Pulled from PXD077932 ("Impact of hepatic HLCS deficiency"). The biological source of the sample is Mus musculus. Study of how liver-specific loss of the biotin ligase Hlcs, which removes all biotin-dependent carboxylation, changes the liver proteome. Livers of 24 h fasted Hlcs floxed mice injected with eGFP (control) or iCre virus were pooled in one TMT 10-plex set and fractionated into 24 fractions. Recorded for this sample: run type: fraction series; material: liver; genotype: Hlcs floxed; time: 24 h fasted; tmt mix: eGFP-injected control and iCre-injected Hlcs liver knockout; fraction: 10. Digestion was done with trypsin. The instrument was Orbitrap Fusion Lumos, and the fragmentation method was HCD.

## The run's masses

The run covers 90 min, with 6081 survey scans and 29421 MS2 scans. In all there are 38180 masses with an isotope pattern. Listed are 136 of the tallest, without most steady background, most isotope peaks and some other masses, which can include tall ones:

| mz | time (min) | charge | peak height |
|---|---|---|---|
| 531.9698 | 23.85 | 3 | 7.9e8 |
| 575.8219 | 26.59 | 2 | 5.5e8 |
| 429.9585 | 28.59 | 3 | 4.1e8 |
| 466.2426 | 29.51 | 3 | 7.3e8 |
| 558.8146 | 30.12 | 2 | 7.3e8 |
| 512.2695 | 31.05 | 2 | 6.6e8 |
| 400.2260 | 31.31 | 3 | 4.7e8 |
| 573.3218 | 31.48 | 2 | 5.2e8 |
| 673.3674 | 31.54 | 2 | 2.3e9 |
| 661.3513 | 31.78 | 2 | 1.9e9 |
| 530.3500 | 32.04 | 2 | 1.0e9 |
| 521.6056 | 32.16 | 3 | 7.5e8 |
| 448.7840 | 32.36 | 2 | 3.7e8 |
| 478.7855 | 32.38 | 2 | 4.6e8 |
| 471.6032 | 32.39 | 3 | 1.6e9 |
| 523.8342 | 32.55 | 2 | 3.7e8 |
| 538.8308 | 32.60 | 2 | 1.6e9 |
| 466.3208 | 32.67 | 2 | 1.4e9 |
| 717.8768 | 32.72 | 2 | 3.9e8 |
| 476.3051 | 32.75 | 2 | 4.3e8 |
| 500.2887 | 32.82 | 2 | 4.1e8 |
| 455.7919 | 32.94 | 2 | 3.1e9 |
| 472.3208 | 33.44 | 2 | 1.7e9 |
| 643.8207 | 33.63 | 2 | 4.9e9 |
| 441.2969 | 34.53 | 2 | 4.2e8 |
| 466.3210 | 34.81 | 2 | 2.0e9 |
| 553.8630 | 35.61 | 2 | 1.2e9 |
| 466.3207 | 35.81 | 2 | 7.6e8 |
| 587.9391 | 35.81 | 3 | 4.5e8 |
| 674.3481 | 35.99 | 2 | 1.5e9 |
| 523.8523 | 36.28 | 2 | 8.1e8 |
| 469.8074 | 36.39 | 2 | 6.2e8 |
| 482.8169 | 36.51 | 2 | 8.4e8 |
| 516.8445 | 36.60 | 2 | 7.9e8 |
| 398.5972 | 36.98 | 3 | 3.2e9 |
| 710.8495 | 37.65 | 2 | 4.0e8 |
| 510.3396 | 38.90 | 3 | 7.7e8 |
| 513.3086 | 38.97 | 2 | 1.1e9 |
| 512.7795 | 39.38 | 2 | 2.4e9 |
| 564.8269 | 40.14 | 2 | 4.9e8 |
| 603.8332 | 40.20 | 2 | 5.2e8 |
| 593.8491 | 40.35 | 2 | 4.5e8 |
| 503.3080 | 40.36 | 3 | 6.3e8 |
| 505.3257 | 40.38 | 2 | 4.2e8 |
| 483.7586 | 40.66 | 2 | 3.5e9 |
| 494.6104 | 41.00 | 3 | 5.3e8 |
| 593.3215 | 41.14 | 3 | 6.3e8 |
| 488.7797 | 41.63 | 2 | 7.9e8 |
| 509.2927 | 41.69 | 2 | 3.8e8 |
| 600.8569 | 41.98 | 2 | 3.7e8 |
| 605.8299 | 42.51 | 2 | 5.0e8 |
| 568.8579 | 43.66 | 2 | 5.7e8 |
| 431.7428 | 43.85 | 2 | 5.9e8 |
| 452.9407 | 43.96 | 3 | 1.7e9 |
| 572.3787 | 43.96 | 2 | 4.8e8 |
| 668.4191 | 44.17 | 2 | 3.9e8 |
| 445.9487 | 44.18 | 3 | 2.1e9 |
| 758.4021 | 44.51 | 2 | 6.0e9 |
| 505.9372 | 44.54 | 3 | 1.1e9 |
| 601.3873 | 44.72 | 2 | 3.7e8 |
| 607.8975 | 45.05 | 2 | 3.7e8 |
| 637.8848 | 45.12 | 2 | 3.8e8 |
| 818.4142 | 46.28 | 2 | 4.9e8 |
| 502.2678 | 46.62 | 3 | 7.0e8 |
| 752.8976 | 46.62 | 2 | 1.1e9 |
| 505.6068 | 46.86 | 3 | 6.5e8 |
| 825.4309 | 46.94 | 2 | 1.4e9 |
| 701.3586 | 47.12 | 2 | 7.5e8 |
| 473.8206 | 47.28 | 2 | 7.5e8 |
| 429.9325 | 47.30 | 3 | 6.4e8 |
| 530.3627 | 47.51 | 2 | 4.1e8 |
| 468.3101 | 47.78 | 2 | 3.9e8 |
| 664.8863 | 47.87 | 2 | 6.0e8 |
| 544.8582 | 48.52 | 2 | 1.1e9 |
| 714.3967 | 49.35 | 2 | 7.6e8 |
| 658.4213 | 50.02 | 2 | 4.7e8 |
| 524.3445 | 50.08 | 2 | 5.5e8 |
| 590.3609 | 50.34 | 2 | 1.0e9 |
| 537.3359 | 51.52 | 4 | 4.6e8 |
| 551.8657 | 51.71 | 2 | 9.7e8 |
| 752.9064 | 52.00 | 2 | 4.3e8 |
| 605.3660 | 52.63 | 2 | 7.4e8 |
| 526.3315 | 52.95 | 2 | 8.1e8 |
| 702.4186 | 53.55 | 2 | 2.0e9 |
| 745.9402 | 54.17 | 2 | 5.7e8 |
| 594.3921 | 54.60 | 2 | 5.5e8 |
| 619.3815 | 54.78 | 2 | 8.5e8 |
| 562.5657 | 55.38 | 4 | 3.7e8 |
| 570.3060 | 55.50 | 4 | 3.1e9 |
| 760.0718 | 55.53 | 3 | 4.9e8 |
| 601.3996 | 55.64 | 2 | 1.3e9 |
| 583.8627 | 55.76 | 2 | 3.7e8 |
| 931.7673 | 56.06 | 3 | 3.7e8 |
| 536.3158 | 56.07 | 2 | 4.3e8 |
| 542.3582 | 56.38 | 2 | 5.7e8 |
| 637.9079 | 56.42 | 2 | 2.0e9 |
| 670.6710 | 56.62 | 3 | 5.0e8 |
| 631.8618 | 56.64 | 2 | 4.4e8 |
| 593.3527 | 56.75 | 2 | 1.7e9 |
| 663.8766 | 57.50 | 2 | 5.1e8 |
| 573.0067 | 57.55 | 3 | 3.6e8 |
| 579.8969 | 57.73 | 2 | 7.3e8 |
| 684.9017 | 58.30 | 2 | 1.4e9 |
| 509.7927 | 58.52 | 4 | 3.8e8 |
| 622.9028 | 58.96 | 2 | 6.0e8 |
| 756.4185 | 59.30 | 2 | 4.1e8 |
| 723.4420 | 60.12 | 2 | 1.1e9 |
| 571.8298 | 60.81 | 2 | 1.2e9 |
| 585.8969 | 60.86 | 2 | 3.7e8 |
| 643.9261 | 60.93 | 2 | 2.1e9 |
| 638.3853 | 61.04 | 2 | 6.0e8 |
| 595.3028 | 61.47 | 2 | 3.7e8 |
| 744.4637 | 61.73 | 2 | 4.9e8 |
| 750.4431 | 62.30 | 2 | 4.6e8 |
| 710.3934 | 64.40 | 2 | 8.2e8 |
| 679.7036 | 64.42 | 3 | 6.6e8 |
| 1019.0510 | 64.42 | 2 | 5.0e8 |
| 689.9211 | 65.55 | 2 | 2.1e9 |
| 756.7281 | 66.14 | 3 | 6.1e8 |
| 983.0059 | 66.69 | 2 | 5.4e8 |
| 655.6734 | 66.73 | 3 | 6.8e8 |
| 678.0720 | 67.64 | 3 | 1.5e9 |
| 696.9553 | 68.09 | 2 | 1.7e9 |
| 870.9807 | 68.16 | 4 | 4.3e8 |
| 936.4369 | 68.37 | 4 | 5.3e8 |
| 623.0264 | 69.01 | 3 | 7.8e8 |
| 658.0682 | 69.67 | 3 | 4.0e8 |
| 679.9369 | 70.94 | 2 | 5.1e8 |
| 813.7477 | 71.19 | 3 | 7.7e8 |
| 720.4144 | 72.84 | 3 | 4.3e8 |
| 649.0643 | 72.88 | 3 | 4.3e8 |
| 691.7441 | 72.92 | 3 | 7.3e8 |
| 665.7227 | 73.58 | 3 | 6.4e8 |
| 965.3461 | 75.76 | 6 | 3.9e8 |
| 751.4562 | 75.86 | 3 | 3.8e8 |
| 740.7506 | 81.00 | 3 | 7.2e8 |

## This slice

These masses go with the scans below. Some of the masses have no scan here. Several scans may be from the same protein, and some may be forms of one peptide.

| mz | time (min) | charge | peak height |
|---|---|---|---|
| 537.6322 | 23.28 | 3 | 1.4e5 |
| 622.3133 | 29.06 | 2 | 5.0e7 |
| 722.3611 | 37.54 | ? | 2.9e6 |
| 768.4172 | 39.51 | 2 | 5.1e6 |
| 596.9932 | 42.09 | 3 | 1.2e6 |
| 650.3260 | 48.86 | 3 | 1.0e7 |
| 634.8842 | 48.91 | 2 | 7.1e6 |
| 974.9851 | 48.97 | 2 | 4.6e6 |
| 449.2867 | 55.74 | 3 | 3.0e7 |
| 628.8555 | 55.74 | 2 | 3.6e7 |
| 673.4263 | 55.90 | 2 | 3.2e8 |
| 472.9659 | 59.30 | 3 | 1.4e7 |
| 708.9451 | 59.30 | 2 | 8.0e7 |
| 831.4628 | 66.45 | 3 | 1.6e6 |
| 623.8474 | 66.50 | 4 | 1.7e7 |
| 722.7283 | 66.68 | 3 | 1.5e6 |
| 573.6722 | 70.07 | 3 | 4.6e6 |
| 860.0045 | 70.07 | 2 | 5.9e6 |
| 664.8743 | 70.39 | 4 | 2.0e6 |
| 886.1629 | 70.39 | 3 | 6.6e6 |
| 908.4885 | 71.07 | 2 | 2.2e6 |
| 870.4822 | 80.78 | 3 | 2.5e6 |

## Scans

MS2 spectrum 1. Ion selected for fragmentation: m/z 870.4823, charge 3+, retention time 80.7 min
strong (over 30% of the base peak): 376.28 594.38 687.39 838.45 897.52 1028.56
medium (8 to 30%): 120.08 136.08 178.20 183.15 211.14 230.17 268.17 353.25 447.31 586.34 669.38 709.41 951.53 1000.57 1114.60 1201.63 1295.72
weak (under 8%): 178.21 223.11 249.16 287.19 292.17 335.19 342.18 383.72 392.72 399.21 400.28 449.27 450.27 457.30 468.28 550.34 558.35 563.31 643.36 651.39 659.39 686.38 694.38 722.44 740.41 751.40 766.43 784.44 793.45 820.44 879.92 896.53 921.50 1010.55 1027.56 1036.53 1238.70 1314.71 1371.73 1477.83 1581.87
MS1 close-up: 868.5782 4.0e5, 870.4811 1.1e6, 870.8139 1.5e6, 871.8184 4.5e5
Matched peaks: y1 = 376.28, y2 = 447.31, y3 = 594.38, y4 = 709.41, y5 = 838.45, y6 = 951.53, y7 = 1114.60, y8 = 1201.63, y9 = 1314.71, y10 = 1371.73, y12 = 1581.87, b1 = 287.19, b2 = 400.28, b3 = 457.30, b4 = 586.34, b5 = 687.39, b6 = 784.44, b7 = 897.52, b8 = 1028.56, b10 = 1238.70, b11 = 1295.72, y5-H2O = 820.44, b5-H2O = 669.38, b6-H2O = 766.43, b8-H2O = 1010.55, b13-H2O = 1477.83, a4 = 558.35, a5 = 659.39, a8 = 1000.57, int PI-CO = 183.15, int PI = 211.14, int PLG = 268.17, int PIM = 342.18, int MPLG = 399.21, int PLGIS = 468.28, imm. F = 120.08, imm. Y = 136.08, tag ion = 230.17
Match: [+229.1629]-GIGETPIMPLGISYIEDFAK[+229.1629] (near certain, 99%)
From: Solute carrier organic anion transporter family member 1A1 (Slco1a1, Q9QXZ6) (or a close relative)

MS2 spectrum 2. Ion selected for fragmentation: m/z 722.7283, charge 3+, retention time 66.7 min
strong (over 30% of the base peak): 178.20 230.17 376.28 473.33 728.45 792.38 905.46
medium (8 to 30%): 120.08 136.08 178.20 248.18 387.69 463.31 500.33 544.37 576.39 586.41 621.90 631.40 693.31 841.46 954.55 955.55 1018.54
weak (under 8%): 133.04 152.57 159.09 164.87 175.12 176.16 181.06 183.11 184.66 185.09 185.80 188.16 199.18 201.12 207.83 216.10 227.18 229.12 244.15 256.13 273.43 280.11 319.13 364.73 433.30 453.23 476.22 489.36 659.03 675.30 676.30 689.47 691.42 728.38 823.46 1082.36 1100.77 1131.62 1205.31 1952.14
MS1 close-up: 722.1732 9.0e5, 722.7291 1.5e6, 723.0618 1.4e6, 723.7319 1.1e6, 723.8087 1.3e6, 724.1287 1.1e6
Matched peaks: y1 = 376.28, y2 = 473.33, y3 = 544.37, y4 = 631.40, y5 = 728.45, y5(2+) = 364.73, b4 = 693.31, b5 = 792.38, b6 = 905.46, b7 = 1018.54, b8 = 1131.62, b4-H2O = 675.30, b5-CH4SO = 728.38, b6-CH4SO = 841.46, b7-CH4SO = 954.55, int PS = 185.09, int IL-CO = 199.18, int IL = 227.18, int PSA = 256.13, imm. F = 120.08, imm. C(cam) = 133.04, tag ion = 230.17
Match: [+229.1629]-DNM[+15.9949]SVILIC[+57.0215]FPSAPK[+229.1629] (near certain, 99%)
From: Protein phosphatase 1A (Ppm1a, P49443)

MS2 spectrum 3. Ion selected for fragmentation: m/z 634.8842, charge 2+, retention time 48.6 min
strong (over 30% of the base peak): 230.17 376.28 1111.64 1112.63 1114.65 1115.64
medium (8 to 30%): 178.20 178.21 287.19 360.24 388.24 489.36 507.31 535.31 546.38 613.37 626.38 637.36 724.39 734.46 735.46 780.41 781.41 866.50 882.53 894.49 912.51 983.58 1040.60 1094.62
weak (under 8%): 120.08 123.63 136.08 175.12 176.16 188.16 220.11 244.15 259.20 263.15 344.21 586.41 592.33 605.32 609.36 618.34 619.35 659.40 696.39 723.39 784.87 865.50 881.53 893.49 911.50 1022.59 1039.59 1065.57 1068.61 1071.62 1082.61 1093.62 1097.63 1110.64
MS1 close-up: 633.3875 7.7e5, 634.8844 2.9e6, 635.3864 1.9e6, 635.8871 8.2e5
Matched peaks: y1 = 376.28, y2 = 489.36, y3 = 546.38, y5 = 734.46, y6 = 881.53, b1 = 287.19, b2 = 388.24, b3 = 535.31, b5 = 723.39, b6 = 780.41, b7 = 893.49, b4-H2O = 618.34, a1 = 259.20, a2 = 360.24, a3 = 507.31, a7 = 865.50, imm. F = 120.08, tag ion = 230.17
Match: [+229.1629]-GTFTSGLK[+229.1629] (near certain, 99%)
From: Succinate--CoA ligase [ADP-forming] subunit beta, mitochondrial (Sucla2, Q9Z2I9)

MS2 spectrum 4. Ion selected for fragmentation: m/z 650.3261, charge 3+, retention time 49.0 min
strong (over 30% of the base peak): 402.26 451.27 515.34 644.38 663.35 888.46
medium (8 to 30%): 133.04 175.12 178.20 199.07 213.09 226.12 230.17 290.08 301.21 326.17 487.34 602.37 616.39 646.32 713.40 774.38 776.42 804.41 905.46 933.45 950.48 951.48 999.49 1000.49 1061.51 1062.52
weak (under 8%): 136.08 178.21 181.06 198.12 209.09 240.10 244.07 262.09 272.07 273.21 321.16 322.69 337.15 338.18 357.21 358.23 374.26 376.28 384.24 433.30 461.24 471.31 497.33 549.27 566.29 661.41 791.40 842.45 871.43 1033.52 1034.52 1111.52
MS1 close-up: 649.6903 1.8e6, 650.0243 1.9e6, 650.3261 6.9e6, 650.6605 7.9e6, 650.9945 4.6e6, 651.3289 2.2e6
Matched peaks: y1 = 175.12, y2 = 338.18, y3 = 451.27, y4 = 566.29, y5 = 663.35, y6 = 791.40, y7 = 888.46, b1 = 301.21, b2 = 402.26, b3 = 515.34, b4 = 644.38, b5 = 804.41, b6 = 933.45, b7 = 1061.51, y2-NH3 = 321.16, y4-NH3 = 549.27, y5-NH3 = 646.32, y6-NH3 = 774.38, y7-NH3 = 871.43, y8-NH3 = 999.49, b2-H2O = 384.24, b3-H2O = 497.33, a1 = 273.21, a2 = 374.26, a3 = 487.34, a4 = 616.39, a5 = 776.42, a6 = 905.46, a7 = 1033.52, int QP-CO = 198.12, int PD = 213.09, int QP = 226.12, int EC[+57.0215]-CO = 262.09, int EC[+57.0215]-H2O = 272.07, int EC[+57.0215] = 290.08, int PDL = 326.17, imm. C(cam) = 133.04, imm. Y = 136.08, tag ion = 230.17, y8-NH3 13C = 1000.49, a7 13C = 1034.52, b7 13C = 1062.52
Match: [+229.1629]-ATIEC[+57.0215]EQPQPDLYR (near certain, 99%)
From: Phospholipid-transporting ATPase 11C (Atp11c, Q9QZW0)

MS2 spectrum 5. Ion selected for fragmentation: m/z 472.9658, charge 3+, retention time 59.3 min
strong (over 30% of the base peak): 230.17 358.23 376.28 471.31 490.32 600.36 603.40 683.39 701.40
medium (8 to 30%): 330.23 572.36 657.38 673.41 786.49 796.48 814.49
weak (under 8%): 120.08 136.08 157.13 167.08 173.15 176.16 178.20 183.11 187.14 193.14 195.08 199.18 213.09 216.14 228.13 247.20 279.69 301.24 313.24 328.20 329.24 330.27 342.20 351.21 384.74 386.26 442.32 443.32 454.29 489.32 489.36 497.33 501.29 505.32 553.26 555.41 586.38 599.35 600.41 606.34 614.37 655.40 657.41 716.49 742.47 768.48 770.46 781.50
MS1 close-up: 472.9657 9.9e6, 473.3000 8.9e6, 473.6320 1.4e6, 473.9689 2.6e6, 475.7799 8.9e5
Matched peaks: y1 = 376.28, y2 = 490.32, y3 = 603.40, y4 = 716.49, b1 = 358.23, b2 = 471.31, b3 = 600.36, b4 = 701.40, b5 = 814.49, y3-NH3 = 586.38, b2-NH3 = 454.29, b4-H2O = 683.39, b5-H2O = 796.48, a1 = 330.23, a2 = 443.32, a3 = 572.36, a4 = 673.41, a5 = 786.49, int LN = 228.13, tag ion = 230.17
Match: [+229.1629]-QLETILNK[+229.1629] (near certain, 99%)
From: 3-alpha-hydroxysteroid dehydrogenase type 1 (Akr1c14, Q91WT7)

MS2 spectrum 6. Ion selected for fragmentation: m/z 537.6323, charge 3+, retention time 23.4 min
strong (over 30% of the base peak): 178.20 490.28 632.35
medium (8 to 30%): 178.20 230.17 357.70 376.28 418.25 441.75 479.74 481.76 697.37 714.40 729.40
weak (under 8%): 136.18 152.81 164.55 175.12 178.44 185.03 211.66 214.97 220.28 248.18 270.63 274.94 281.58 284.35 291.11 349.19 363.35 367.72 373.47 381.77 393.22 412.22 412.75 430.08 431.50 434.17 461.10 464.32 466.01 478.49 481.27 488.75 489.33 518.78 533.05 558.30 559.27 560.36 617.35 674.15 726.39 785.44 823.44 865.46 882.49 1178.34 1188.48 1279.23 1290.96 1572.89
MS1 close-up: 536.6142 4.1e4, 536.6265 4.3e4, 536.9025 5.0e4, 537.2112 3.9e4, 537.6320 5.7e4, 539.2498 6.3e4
Matched peaks: y1 = 175.12, y6 = 617.35, y7 = 714.40, y7(2+) = 357.70, y8 = 785.44, y8(2+) = 393.22, y9 = 882.49, y9(2+) = 441.75, y10(2+) = 490.28, b2 = 418.25, b4 = 632.35, b5 = 729.40, y7-NH3 = 697.37, y7-NH3(2+) = 349.19, y9-NH3 = 865.46, y10-H2O(2+) = 481.27, y10-NH3(2+) = 481.76, a3 = 489.33, tag ion = 230.17
Match: [+229.1629]-STVDPPAPSAGR[+14.0157]GR (likely, 80%)
From: T-complex protein 1 subunit eta (Cct7, P80313), if the peptide is right

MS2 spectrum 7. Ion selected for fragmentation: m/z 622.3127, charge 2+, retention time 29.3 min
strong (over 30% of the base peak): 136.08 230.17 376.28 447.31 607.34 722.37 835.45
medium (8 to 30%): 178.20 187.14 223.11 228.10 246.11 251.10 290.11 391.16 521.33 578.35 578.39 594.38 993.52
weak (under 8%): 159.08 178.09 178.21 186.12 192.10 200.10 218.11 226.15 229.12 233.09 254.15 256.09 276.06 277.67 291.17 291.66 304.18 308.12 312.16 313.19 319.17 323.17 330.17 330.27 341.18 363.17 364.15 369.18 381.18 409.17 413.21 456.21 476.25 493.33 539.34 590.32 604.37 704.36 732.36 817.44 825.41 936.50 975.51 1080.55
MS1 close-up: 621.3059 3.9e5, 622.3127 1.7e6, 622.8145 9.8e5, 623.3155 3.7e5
Matched peaks: y1 = 376.28, y2 = 447.31, y3 = 607.34, y4 = 722.37, y5 = 835.45, y6 = 936.50, y7 = 993.52, y8 = 1080.55, b2 = 251.10, b3 = 308.12, b4 = 409.17, y3-NH3 = 590.32, y4-H2O = 704.36, y5-H2O = 817.44, y7-H2O = 975.51, b2-H2O = 233.09, b3-H2O = 290.11, b4-H2O = 391.16, a2 = 223.11, a4 = 381.18, int GT = 159.08, int SGT-H2O = 228.10, int LD = 229.12, int SGT = 246.11, int DC[+57.0215] = 276.06, int TLD-H2O = 312.16, int TLD = 330.17, imm. Y = 136.08, tag ion = 230.17
Match: YSGTLDC[+57.0215]AK[+229.1629] (near certain, 99%)
From: Mitochondrial carnitine/acylcarnitine carrier protein (Slc25a20, Q9Z2Z6)

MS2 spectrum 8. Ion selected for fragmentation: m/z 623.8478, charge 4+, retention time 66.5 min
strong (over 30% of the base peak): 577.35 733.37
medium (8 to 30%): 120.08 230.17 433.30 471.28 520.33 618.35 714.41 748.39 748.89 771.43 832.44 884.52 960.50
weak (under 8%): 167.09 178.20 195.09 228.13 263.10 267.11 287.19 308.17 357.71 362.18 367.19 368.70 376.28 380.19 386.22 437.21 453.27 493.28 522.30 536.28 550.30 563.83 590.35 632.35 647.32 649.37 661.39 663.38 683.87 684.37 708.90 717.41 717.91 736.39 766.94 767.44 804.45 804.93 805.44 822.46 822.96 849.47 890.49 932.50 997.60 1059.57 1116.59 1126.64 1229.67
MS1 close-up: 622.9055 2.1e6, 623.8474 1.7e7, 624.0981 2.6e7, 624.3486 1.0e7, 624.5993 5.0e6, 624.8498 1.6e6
Matched peaks: y1 = 376.28, y2 = 433.30, y3 = 520.33, y4 = 577.35, y5 = 714.41, y5(2+) = 357.71, y6 = 771.43, y6(2+) = 386.22, y7 = 884.52, y8 = 997.60, y9 = 1126.64, y9(2+) = 563.83, y10(2+) = 632.35, y12(2+) = 717.41, y13(2+) = 766.94, b1 = 287.19, b3 = 471.28, b4 = 618.35, b5 = 733.37, b6 = 832.44, b7 = 960.50, b8 = 1059.57, b9 = 1116.59, b10 = 1229.67, b11(2+) = 683.87, b12(2+) = 748.39, b13(2+) = 804.93, y14-NH3(2+) = 822.46, b3-H2O = 453.27, a4 = 590.35, a6 = 804.45, a7 = 932.50, int GH-CO = 167.09, int GH = 195.09, int VQ = 228.13, int FD = 263.10, int HE = 267.11, int GLH = 308.17, int LHE-H2O = 362.18, int LHE = 380.19, int GLHE = 437.21, int LHEL = 493.28, imm. F = 120.08, tag ion = 230.17, b11(2+) 13C = 684.37, y12(2+) 13C = 717.91, b12(2+) 13C = 748.89, y13(2+) 13C = 767.44, y14-NH3(2+) 13C = 822.96
Match: [+229.1629]-GPSFDVQVGLHELLGHGSGK[+229.1629] (near certain, 99%)
From: Dipeptidyl peptidase 3 (Dpp3, Q99KK7)

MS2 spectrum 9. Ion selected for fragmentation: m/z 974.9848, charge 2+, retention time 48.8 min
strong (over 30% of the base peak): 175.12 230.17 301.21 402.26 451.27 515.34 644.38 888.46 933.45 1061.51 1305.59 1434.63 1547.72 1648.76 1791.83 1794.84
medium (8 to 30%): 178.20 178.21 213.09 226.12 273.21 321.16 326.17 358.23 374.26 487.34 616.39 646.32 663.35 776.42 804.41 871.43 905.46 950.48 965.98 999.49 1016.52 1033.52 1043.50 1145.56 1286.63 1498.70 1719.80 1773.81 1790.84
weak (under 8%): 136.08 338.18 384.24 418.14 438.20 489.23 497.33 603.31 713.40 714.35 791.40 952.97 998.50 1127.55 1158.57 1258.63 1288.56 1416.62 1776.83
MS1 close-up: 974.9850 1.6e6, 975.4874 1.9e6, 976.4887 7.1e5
The same neutral mass as scan 4, at another charge and at about the same time. Recurring here: that scan's b6, b7, y1, y2, y3, y5, y6 and y7.
Matched peaks: y1 = 175.12, y2 = 338.18, y3 = 451.27, y5 = 663.35, y6 = 791.40, y7 = 888.46, y8 = 1016.52, y9 = 1145.56, y10 = 1305.59, y11 = 1434.63, y12 = 1547.72, y13 = 1648.76, b1 = 301.21, b2 = 402.26, b3 = 515.34, b4 = 644.38, b5 = 804.41, b6 = 933.45, b7 = 1061.51, b8 = 1158.57, b9 = 1286.63, b11 = 1498.70, y2-NH3 = 321.16, y5-NH3 = 646.32, y7-NH3 = 871.43, y8-H2O = 998.50, y8-NH3 = 999.49, y9-H2O = 1127.55, y10-NH3 = 1288.56, y11-H2O = 1416.62, b2-H2O = 384.24, b3-H2O = 497.33, b7-H2O = 1043.50, a1 = 273.21, a2 = 374.26, a3 = 487.34, a4 = 616.39, a5 = 776.42, a6 = 905.46, a7 = 1033.52, a9 = 1258.63, prec-H2O(2+) = 965.98, int PD = 213.09, int QP = 226.12, int PDL = 326.17, int C[+57.0215]EQ = 418.14, int PQPD = 438.20, int PDLY = 489.23, int PQPDLY = 714.35, imm. Y = 136.08, tag ion = 230.17
Match: [+229.1629]-ATIEC[+57.0215]EQPQPDLYR (near certain, 99%)
From: Phospholipid-transporting ATPase 11C (Atp11c, Q9QZW0)

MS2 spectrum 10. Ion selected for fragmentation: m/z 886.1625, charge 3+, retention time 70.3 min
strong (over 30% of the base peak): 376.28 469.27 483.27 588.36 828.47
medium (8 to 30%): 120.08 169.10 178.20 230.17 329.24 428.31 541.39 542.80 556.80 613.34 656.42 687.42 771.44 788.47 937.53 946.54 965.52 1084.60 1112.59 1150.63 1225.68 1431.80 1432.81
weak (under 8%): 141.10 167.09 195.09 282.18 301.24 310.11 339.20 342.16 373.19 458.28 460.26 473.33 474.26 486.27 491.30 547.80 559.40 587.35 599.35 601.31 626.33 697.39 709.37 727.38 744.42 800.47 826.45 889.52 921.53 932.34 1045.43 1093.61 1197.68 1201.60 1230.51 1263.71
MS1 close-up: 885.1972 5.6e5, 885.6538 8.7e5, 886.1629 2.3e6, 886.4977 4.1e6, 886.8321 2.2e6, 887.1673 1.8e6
Matched peaks: y1 = 376.28, y2 = 491.30, y3 = 588.36, y4 = 687.42, y5 = 788.47, y6 = 889.52, y7 = 946.54, y8 = 1093.61, y9 = 1150.63, y10 = 1263.71, y12 = 1431.80, b1 = 329.24, b2 = 428.31, b3 = 541.39, b4 = 656.42, b5 = 771.44, b6 = 828.47, b7 = 965.52, b7(2+) = 483.27, b8 = 1112.59, b8(2+) = 556.80, b9 = 1225.68, b9(2+) = 613.34, b11(2+) = 697.39, b7-H2O(2+) = 474.26, b8-H2O(2+) = 547.80, a1 = 301.24, a6 = 800.47, a7 = 937.53, a8 = 1084.60, a9 = 1197.68, int PA-CO = 141.10, int GH-CO = 167.09, int PA = 169.10, int GH = 195.09, int IPA = 282.18, int DGH = 310.11, int PALG = 339.20, int GHF = 342.16, int PALGF = 486.27, imm. F = 120.08, tag ion = 230.17, y12 13C = 1432.81
Match: [+229.1629]-VVLN[+0.9840]DGHFIPALGFGTTVPDK[+229.1629] (near certain, 99%)
From: 3-alpha-hydroxysteroid dehydrogenase type 1 (Akr1c14, Q91WT7)

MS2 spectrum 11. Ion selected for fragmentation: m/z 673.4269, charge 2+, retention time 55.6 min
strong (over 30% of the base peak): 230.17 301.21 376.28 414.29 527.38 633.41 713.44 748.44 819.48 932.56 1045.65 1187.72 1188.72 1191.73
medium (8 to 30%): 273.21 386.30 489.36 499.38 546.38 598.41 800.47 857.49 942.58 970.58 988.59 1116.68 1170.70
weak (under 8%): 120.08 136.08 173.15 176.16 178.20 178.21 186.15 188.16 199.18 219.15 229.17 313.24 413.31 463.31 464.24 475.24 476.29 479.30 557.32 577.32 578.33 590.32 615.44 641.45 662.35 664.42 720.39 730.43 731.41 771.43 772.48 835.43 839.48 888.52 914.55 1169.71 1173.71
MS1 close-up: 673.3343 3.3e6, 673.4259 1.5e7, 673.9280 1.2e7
Matched peaks: y1 = 376.28, y2 = 489.36, y3 = 546.38, y4 = 633.41, y5 = 748.44, y6 = 819.48, y7 = 932.56, y8 = 1045.65, b1 = 301.21, b2 = 414.29, b3 = 527.38, b4 = 598.41, b5 = 713.44, b6 = 800.47, b7 = 857.49, b8 = 970.58, y5-H2O = 730.43, y5-NH3 = 731.41, y7-H2O = 914.55, b7-H2O = 839.48, a1 = 273.21, a2 = 386.30, a3 = 499.38, a6 = 772.48, a8 = 942.58, prec-H2O(2+) = 664.42, tag ion = 230.17
Match: [+229.1629]-ALIADSGLK[+229.1629] (near certain, 99%)
From: Succinate--CoA ligase [ADP-forming] subunit beta, mitochondrial (Sucla2, Q9Z2I9)

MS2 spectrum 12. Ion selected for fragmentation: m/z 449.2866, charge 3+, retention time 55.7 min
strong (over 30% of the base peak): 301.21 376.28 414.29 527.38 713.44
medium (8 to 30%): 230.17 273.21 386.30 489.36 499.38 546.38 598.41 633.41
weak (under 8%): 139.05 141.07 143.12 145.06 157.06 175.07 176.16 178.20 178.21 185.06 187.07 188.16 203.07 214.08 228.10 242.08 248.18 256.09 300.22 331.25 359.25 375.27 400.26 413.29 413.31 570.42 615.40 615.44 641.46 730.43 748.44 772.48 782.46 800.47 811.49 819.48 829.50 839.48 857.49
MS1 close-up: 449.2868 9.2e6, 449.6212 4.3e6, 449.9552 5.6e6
The same neutral mass as scan 11, at another charge and at about the same time. Recurring here: scan 11's b6, b7, y1, y2, y3, y4, y5 and y6.
Matched peaks: y1 = 376.28, y2 = 489.36, y3 = 546.38, y4 = 633.41, y5 = 748.44, y6 = 819.48, b1 = 301.21, b2 = 414.29, b3 = 527.38, b4 = 598.41, b5 = 713.44, b6 = 800.47, b7 = 857.49, y1-NH3 = 359.25, y4-H2O = 615.40, y5-H2O = 730.43, b6-H2O = 782.46, b7-H2O = 839.48, a1 = 273.21, a2 = 386.30, a3 = 499.38, a4 = 570.42, a6 = 772.48, a7 = 829.50, int SG = 145.06, int DS-CO = 175.07, int DS-H2O = 185.06, int AD = 187.07, int DS = 203.07, tag ion = 230.17
Match: [+229.1629]-ALIADSGLK[+229.1629] (near certain, 99%)
From: Succinate--CoA ligase [ADP-forming] subunit beta, mitochondrial (Sucla2, Q9Z2I9)

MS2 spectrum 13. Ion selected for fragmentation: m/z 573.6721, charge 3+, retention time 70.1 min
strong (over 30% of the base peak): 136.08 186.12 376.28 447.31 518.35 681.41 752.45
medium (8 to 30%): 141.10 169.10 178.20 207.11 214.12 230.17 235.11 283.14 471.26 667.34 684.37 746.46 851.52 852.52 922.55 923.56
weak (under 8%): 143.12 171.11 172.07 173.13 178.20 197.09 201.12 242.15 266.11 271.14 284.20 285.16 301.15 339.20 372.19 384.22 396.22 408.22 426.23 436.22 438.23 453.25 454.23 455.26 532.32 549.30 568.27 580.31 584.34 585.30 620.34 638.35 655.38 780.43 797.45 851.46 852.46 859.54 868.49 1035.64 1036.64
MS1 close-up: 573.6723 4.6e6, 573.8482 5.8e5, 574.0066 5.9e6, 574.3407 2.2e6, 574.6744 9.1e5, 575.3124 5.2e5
Matched peaks: y1 = 376.28, y2 = 447.31, y3 = 518.35, y4 = 681.41, y5 = 752.45, y6 = 851.52, y7 = 922.55, y8 = 1035.64, b2 = 214.12, b3 = 301.15, b5 = 471.26, b6 = 585.30, b7 = 684.37, b8 = 797.45, b9 = 868.49, b2-NH3 = 197.09, b3-H2O = 283.14, b4-H2O = 396.22, b5-H2O = 453.25, b5-NH3 = 454.23, b6-NH3 = 568.27, b7-NH3 = 667.34, b8-NH3 = 780.43, b9-NH3 = 851.46, a2 = 186.12, int LG-CO = 143.12, int LG = 171.11, int GN = 172.07, int SL-CO = 173.13, int SL = 201.12, int AY-CO = 207.11, int AY = 235.11, int AVA = 242.15, int GNV = 271.14, int VLA = 284.20, int LGN = 285.16, int SLGN = 372.19, int LGNV = 384.22, imm. Y = 136.08, tag ion = 230.17, y6 13C = 852.52
Match: NVSLGNVLAVAYAAK[+229.1629] (near certain, 99%)
From: Dipeptidyl peptidase 3 (Dpp3, Q99KK7)

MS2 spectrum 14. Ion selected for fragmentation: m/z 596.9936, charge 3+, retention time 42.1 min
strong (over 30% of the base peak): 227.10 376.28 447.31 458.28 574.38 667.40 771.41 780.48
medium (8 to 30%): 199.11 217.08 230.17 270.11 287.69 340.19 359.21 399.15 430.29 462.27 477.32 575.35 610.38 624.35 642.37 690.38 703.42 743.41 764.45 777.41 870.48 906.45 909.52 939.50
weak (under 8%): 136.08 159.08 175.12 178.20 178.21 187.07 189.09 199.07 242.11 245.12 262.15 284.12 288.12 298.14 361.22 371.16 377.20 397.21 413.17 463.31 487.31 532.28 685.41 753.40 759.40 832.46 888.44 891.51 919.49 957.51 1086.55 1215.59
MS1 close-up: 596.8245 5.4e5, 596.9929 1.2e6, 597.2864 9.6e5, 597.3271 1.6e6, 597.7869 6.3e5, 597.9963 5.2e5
Matched peaks: y1 = 376.28, y2 = 477.32, y3 = 574.38, y3(2+) = 287.69, y4 = 703.42, y5 = 832.46, y6 = 919.49, b1 = 359.21, b2 = 458.28, b4 = 642.37, b5 = 771.41, b6 = 870.48, b7 = 957.51, b8 = 1086.55, b9 = 1215.59, y4-H2O = 685.41, b4-H2O = 624.35, b5-H2O = 753.40, b7-H2O = 939.50, a2 = 430.29, a5 = 743.41, int SE-CO = 189.09, int SE-H2O = 199.07, int PT = 199.11, int SE = 217.08, int EP = 227.10, tag ion = 230.17
Match: [+229.1629]-EVPSEVSEEPTK[+229.1629] (near certain, 99%)
From: Unconventional prefoldin RPB5 interactor (Uri1, Q3TLD5)

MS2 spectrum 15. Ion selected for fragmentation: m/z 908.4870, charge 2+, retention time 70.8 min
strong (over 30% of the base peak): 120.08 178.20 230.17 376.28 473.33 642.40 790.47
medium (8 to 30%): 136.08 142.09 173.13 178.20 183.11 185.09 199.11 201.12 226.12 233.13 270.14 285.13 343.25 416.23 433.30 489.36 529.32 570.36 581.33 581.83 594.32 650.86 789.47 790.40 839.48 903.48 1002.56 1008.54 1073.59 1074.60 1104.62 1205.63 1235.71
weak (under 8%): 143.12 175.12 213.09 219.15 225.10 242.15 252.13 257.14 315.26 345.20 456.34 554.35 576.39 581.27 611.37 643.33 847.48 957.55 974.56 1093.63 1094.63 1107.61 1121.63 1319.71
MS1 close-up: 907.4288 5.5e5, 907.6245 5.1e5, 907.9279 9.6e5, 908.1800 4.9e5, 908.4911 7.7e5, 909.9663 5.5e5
Matched peaks: none
Match: no reliable match

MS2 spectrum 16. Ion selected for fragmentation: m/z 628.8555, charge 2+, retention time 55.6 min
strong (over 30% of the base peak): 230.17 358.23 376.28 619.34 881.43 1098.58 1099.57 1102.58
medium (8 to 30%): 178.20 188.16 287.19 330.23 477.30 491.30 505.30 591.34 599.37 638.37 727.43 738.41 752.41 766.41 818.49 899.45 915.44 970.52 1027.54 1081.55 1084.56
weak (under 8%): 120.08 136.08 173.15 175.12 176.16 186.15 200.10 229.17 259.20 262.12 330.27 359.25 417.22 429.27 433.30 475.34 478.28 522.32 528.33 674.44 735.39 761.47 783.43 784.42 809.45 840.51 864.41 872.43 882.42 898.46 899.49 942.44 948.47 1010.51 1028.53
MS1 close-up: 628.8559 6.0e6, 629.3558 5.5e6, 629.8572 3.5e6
Matched peaks: y1 = 376.28, y2 = 491.30, y3 = 638.37, y4 = 752.41, y5 = 899.49, y6 = 970.52, b1 = 287.19, b2 = 358.23, b3 = 505.30, b4 = 619.34, b5 = 766.41, b6 = 881.43, y1-NH3 = 359.25, y4-NH3 = 735.39, b6-NH3 = 864.41, a1 = 259.20, a2 = 330.23, a3 = 477.30, a4 = 591.34, a5 = 738.41, int FN = 262.12, imm. F = 120.08, tag ion = 230.17
Match: [+229.1629]-GAFNFDK[+229.1629] (near certain, 99%)
From: Dipeptidyl peptidase 3 (Dpp3, Q99KK7)

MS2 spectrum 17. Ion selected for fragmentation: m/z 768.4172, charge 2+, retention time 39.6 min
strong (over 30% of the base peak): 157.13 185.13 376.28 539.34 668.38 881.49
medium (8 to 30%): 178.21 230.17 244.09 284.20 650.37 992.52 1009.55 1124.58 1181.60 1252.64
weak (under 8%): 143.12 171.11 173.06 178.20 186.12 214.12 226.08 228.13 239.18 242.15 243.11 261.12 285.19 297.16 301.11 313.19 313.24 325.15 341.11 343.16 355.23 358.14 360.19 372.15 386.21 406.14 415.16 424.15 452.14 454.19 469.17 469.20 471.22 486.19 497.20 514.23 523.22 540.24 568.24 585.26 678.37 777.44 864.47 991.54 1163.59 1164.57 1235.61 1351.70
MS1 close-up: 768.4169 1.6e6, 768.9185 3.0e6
Matched peaks: y1 = 376.28, y2 = 539.34, y3 = 668.38, y5 = 881.49, y6 = 1009.55, y7 = 1124.58, y8 = 1181.60, y9 = 1252.64, y10 = 1351.70, b2 = 185.13, b3 = 284.20, b4 = 355.23, y3-H2O = 650.37, y5-NH3 = 864.47, y6-H2O = 991.54, y6-NH3 = 992.52, y8-H2O = 1163.59, y8-NH3 = 1164.57, y9-NH3 = 1235.61, a2 = 157.13, int VA-CO = 143.12, int VA = 171.11, int GD = 173.06, int NV-CO = 186.12, int NV = 214.12, int VAG = 228.13, int QN = 243.11, int DQ = 244.09, int GDQ = 301.11, int NVE-H2O = 325.15, int NVE = 343.16, int DQN = 358.14, int AGDQ = 372.15, int GDQN = 415.16, int QNVE = 471.22, tag ion = 230.17
Match: AIVAGDQNVEYK[+229.1629] (near certain, 99%)
From: Four and a half LIM domains protein 1 (Fhl1, P97447)

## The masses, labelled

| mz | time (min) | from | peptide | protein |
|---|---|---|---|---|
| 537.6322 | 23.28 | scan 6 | [+229.1629]-STVDPPAPSAGR[+14.0157]GR (uncertain) | Cct7, if the peptide is right |
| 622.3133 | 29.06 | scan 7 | YSGTLDC[+57.0215]AK[+229.1629] | Slc25a20 |
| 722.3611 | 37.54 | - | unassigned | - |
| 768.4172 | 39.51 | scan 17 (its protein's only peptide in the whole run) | AIVAGDQNVEYK[+229.1629] | Fhl1 (rests on one peptide) |
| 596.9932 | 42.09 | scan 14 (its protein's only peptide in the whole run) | [+229.1629]-EVPSEVSEEPTK[+229.1629] | Uri1 (rests on one peptide) |
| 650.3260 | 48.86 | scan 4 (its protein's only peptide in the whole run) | [+229.1629]-ATIEC[+57.0215]EQPQPDLYR | Atp11c (rests on one peptide) |
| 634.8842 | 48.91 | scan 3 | [+229.1629]-GTFTSGLK[+229.1629] | Sucla2 |
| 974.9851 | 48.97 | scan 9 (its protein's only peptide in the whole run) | [+229.1629]-ATIEC[+57.0215]EQPQPDLYR | Atp11c (rests on one peptide) |
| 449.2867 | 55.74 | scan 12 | [+229.1629]-ALIADSGLK[+229.1629] | Sucla2 |
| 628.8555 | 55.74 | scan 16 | [+229.1629]-GAFNFDK[+229.1629] | Dpp3 |
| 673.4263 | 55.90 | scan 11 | [+229.1629]-ALIADSGLK[+229.1629] | Sucla2 |
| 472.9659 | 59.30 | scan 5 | [+229.1629]-QLETILNK[+229.1629] | Akr1c14 |
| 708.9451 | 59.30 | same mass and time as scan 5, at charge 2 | [+229.1629]-QLETILNK[+229.1629] | Akr1c14 |
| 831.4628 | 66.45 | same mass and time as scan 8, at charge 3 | [+229.1629]-GPSFDVQVGLHELLGHGSGK[+229.1629] | Dpp3 |
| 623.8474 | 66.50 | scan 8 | [+229.1629]-GPSFDVQVGLHELLGHGSGK[+229.1629] | Dpp3 |
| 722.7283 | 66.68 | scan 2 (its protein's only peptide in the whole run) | [+229.1629]-DNM[+15.9949]SVILIC[+57.0215]FPSAPK[+229.1629] | Ppm1a (rests on one peptide) |
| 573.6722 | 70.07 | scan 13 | NVSLGNVLAVAYAAK[+229.1629] | Dpp3 |
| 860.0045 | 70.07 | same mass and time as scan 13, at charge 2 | NVSLGNVLAVAYAAK[+229.1629] | Dpp3 |
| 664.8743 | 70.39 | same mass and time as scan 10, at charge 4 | [+229.1629]-VVLN[+0.9840]DGHFIPALGFGTTVPDK[+229.1629] | Akr1c14 |
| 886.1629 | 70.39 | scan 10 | [+229.1629]-VVLN[+0.9840]DGHFIPALGFGTTVPDK[+229.1629] | Akr1c14 |
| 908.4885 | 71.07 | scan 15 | unassigned | - |
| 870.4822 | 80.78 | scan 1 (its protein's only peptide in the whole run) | [+229.1629]-GIGETPIMPLGISYIEDFAK[+229.1629] | Slco1a1 (or a close relative) (rests on one peptide) |

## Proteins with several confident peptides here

- Scans 3, 11 and 12: 2 peptides of Succinate--CoA ligase [ADP-forming] subunit beta, mitochondrial (Sucla2, Q9Z2I9). These scans cover residues 109-116 and 418-426 of its 463 residues.
- Scans 5 and 10: 2 peptides of 3-alpha-hydroxysteroid dehydrogenase type 1 (Akr1c14, Q91WT7). These scans cover residues 8-28 and 172-179 of its 323 residues.
- Scans 8, 13 and 16: 3 peptides of Dipeptidyl peptidase 3 (Dpp3, Q99KK7). These scans cover residues 406-420, 440-459 and 467-473 of its 738 residues.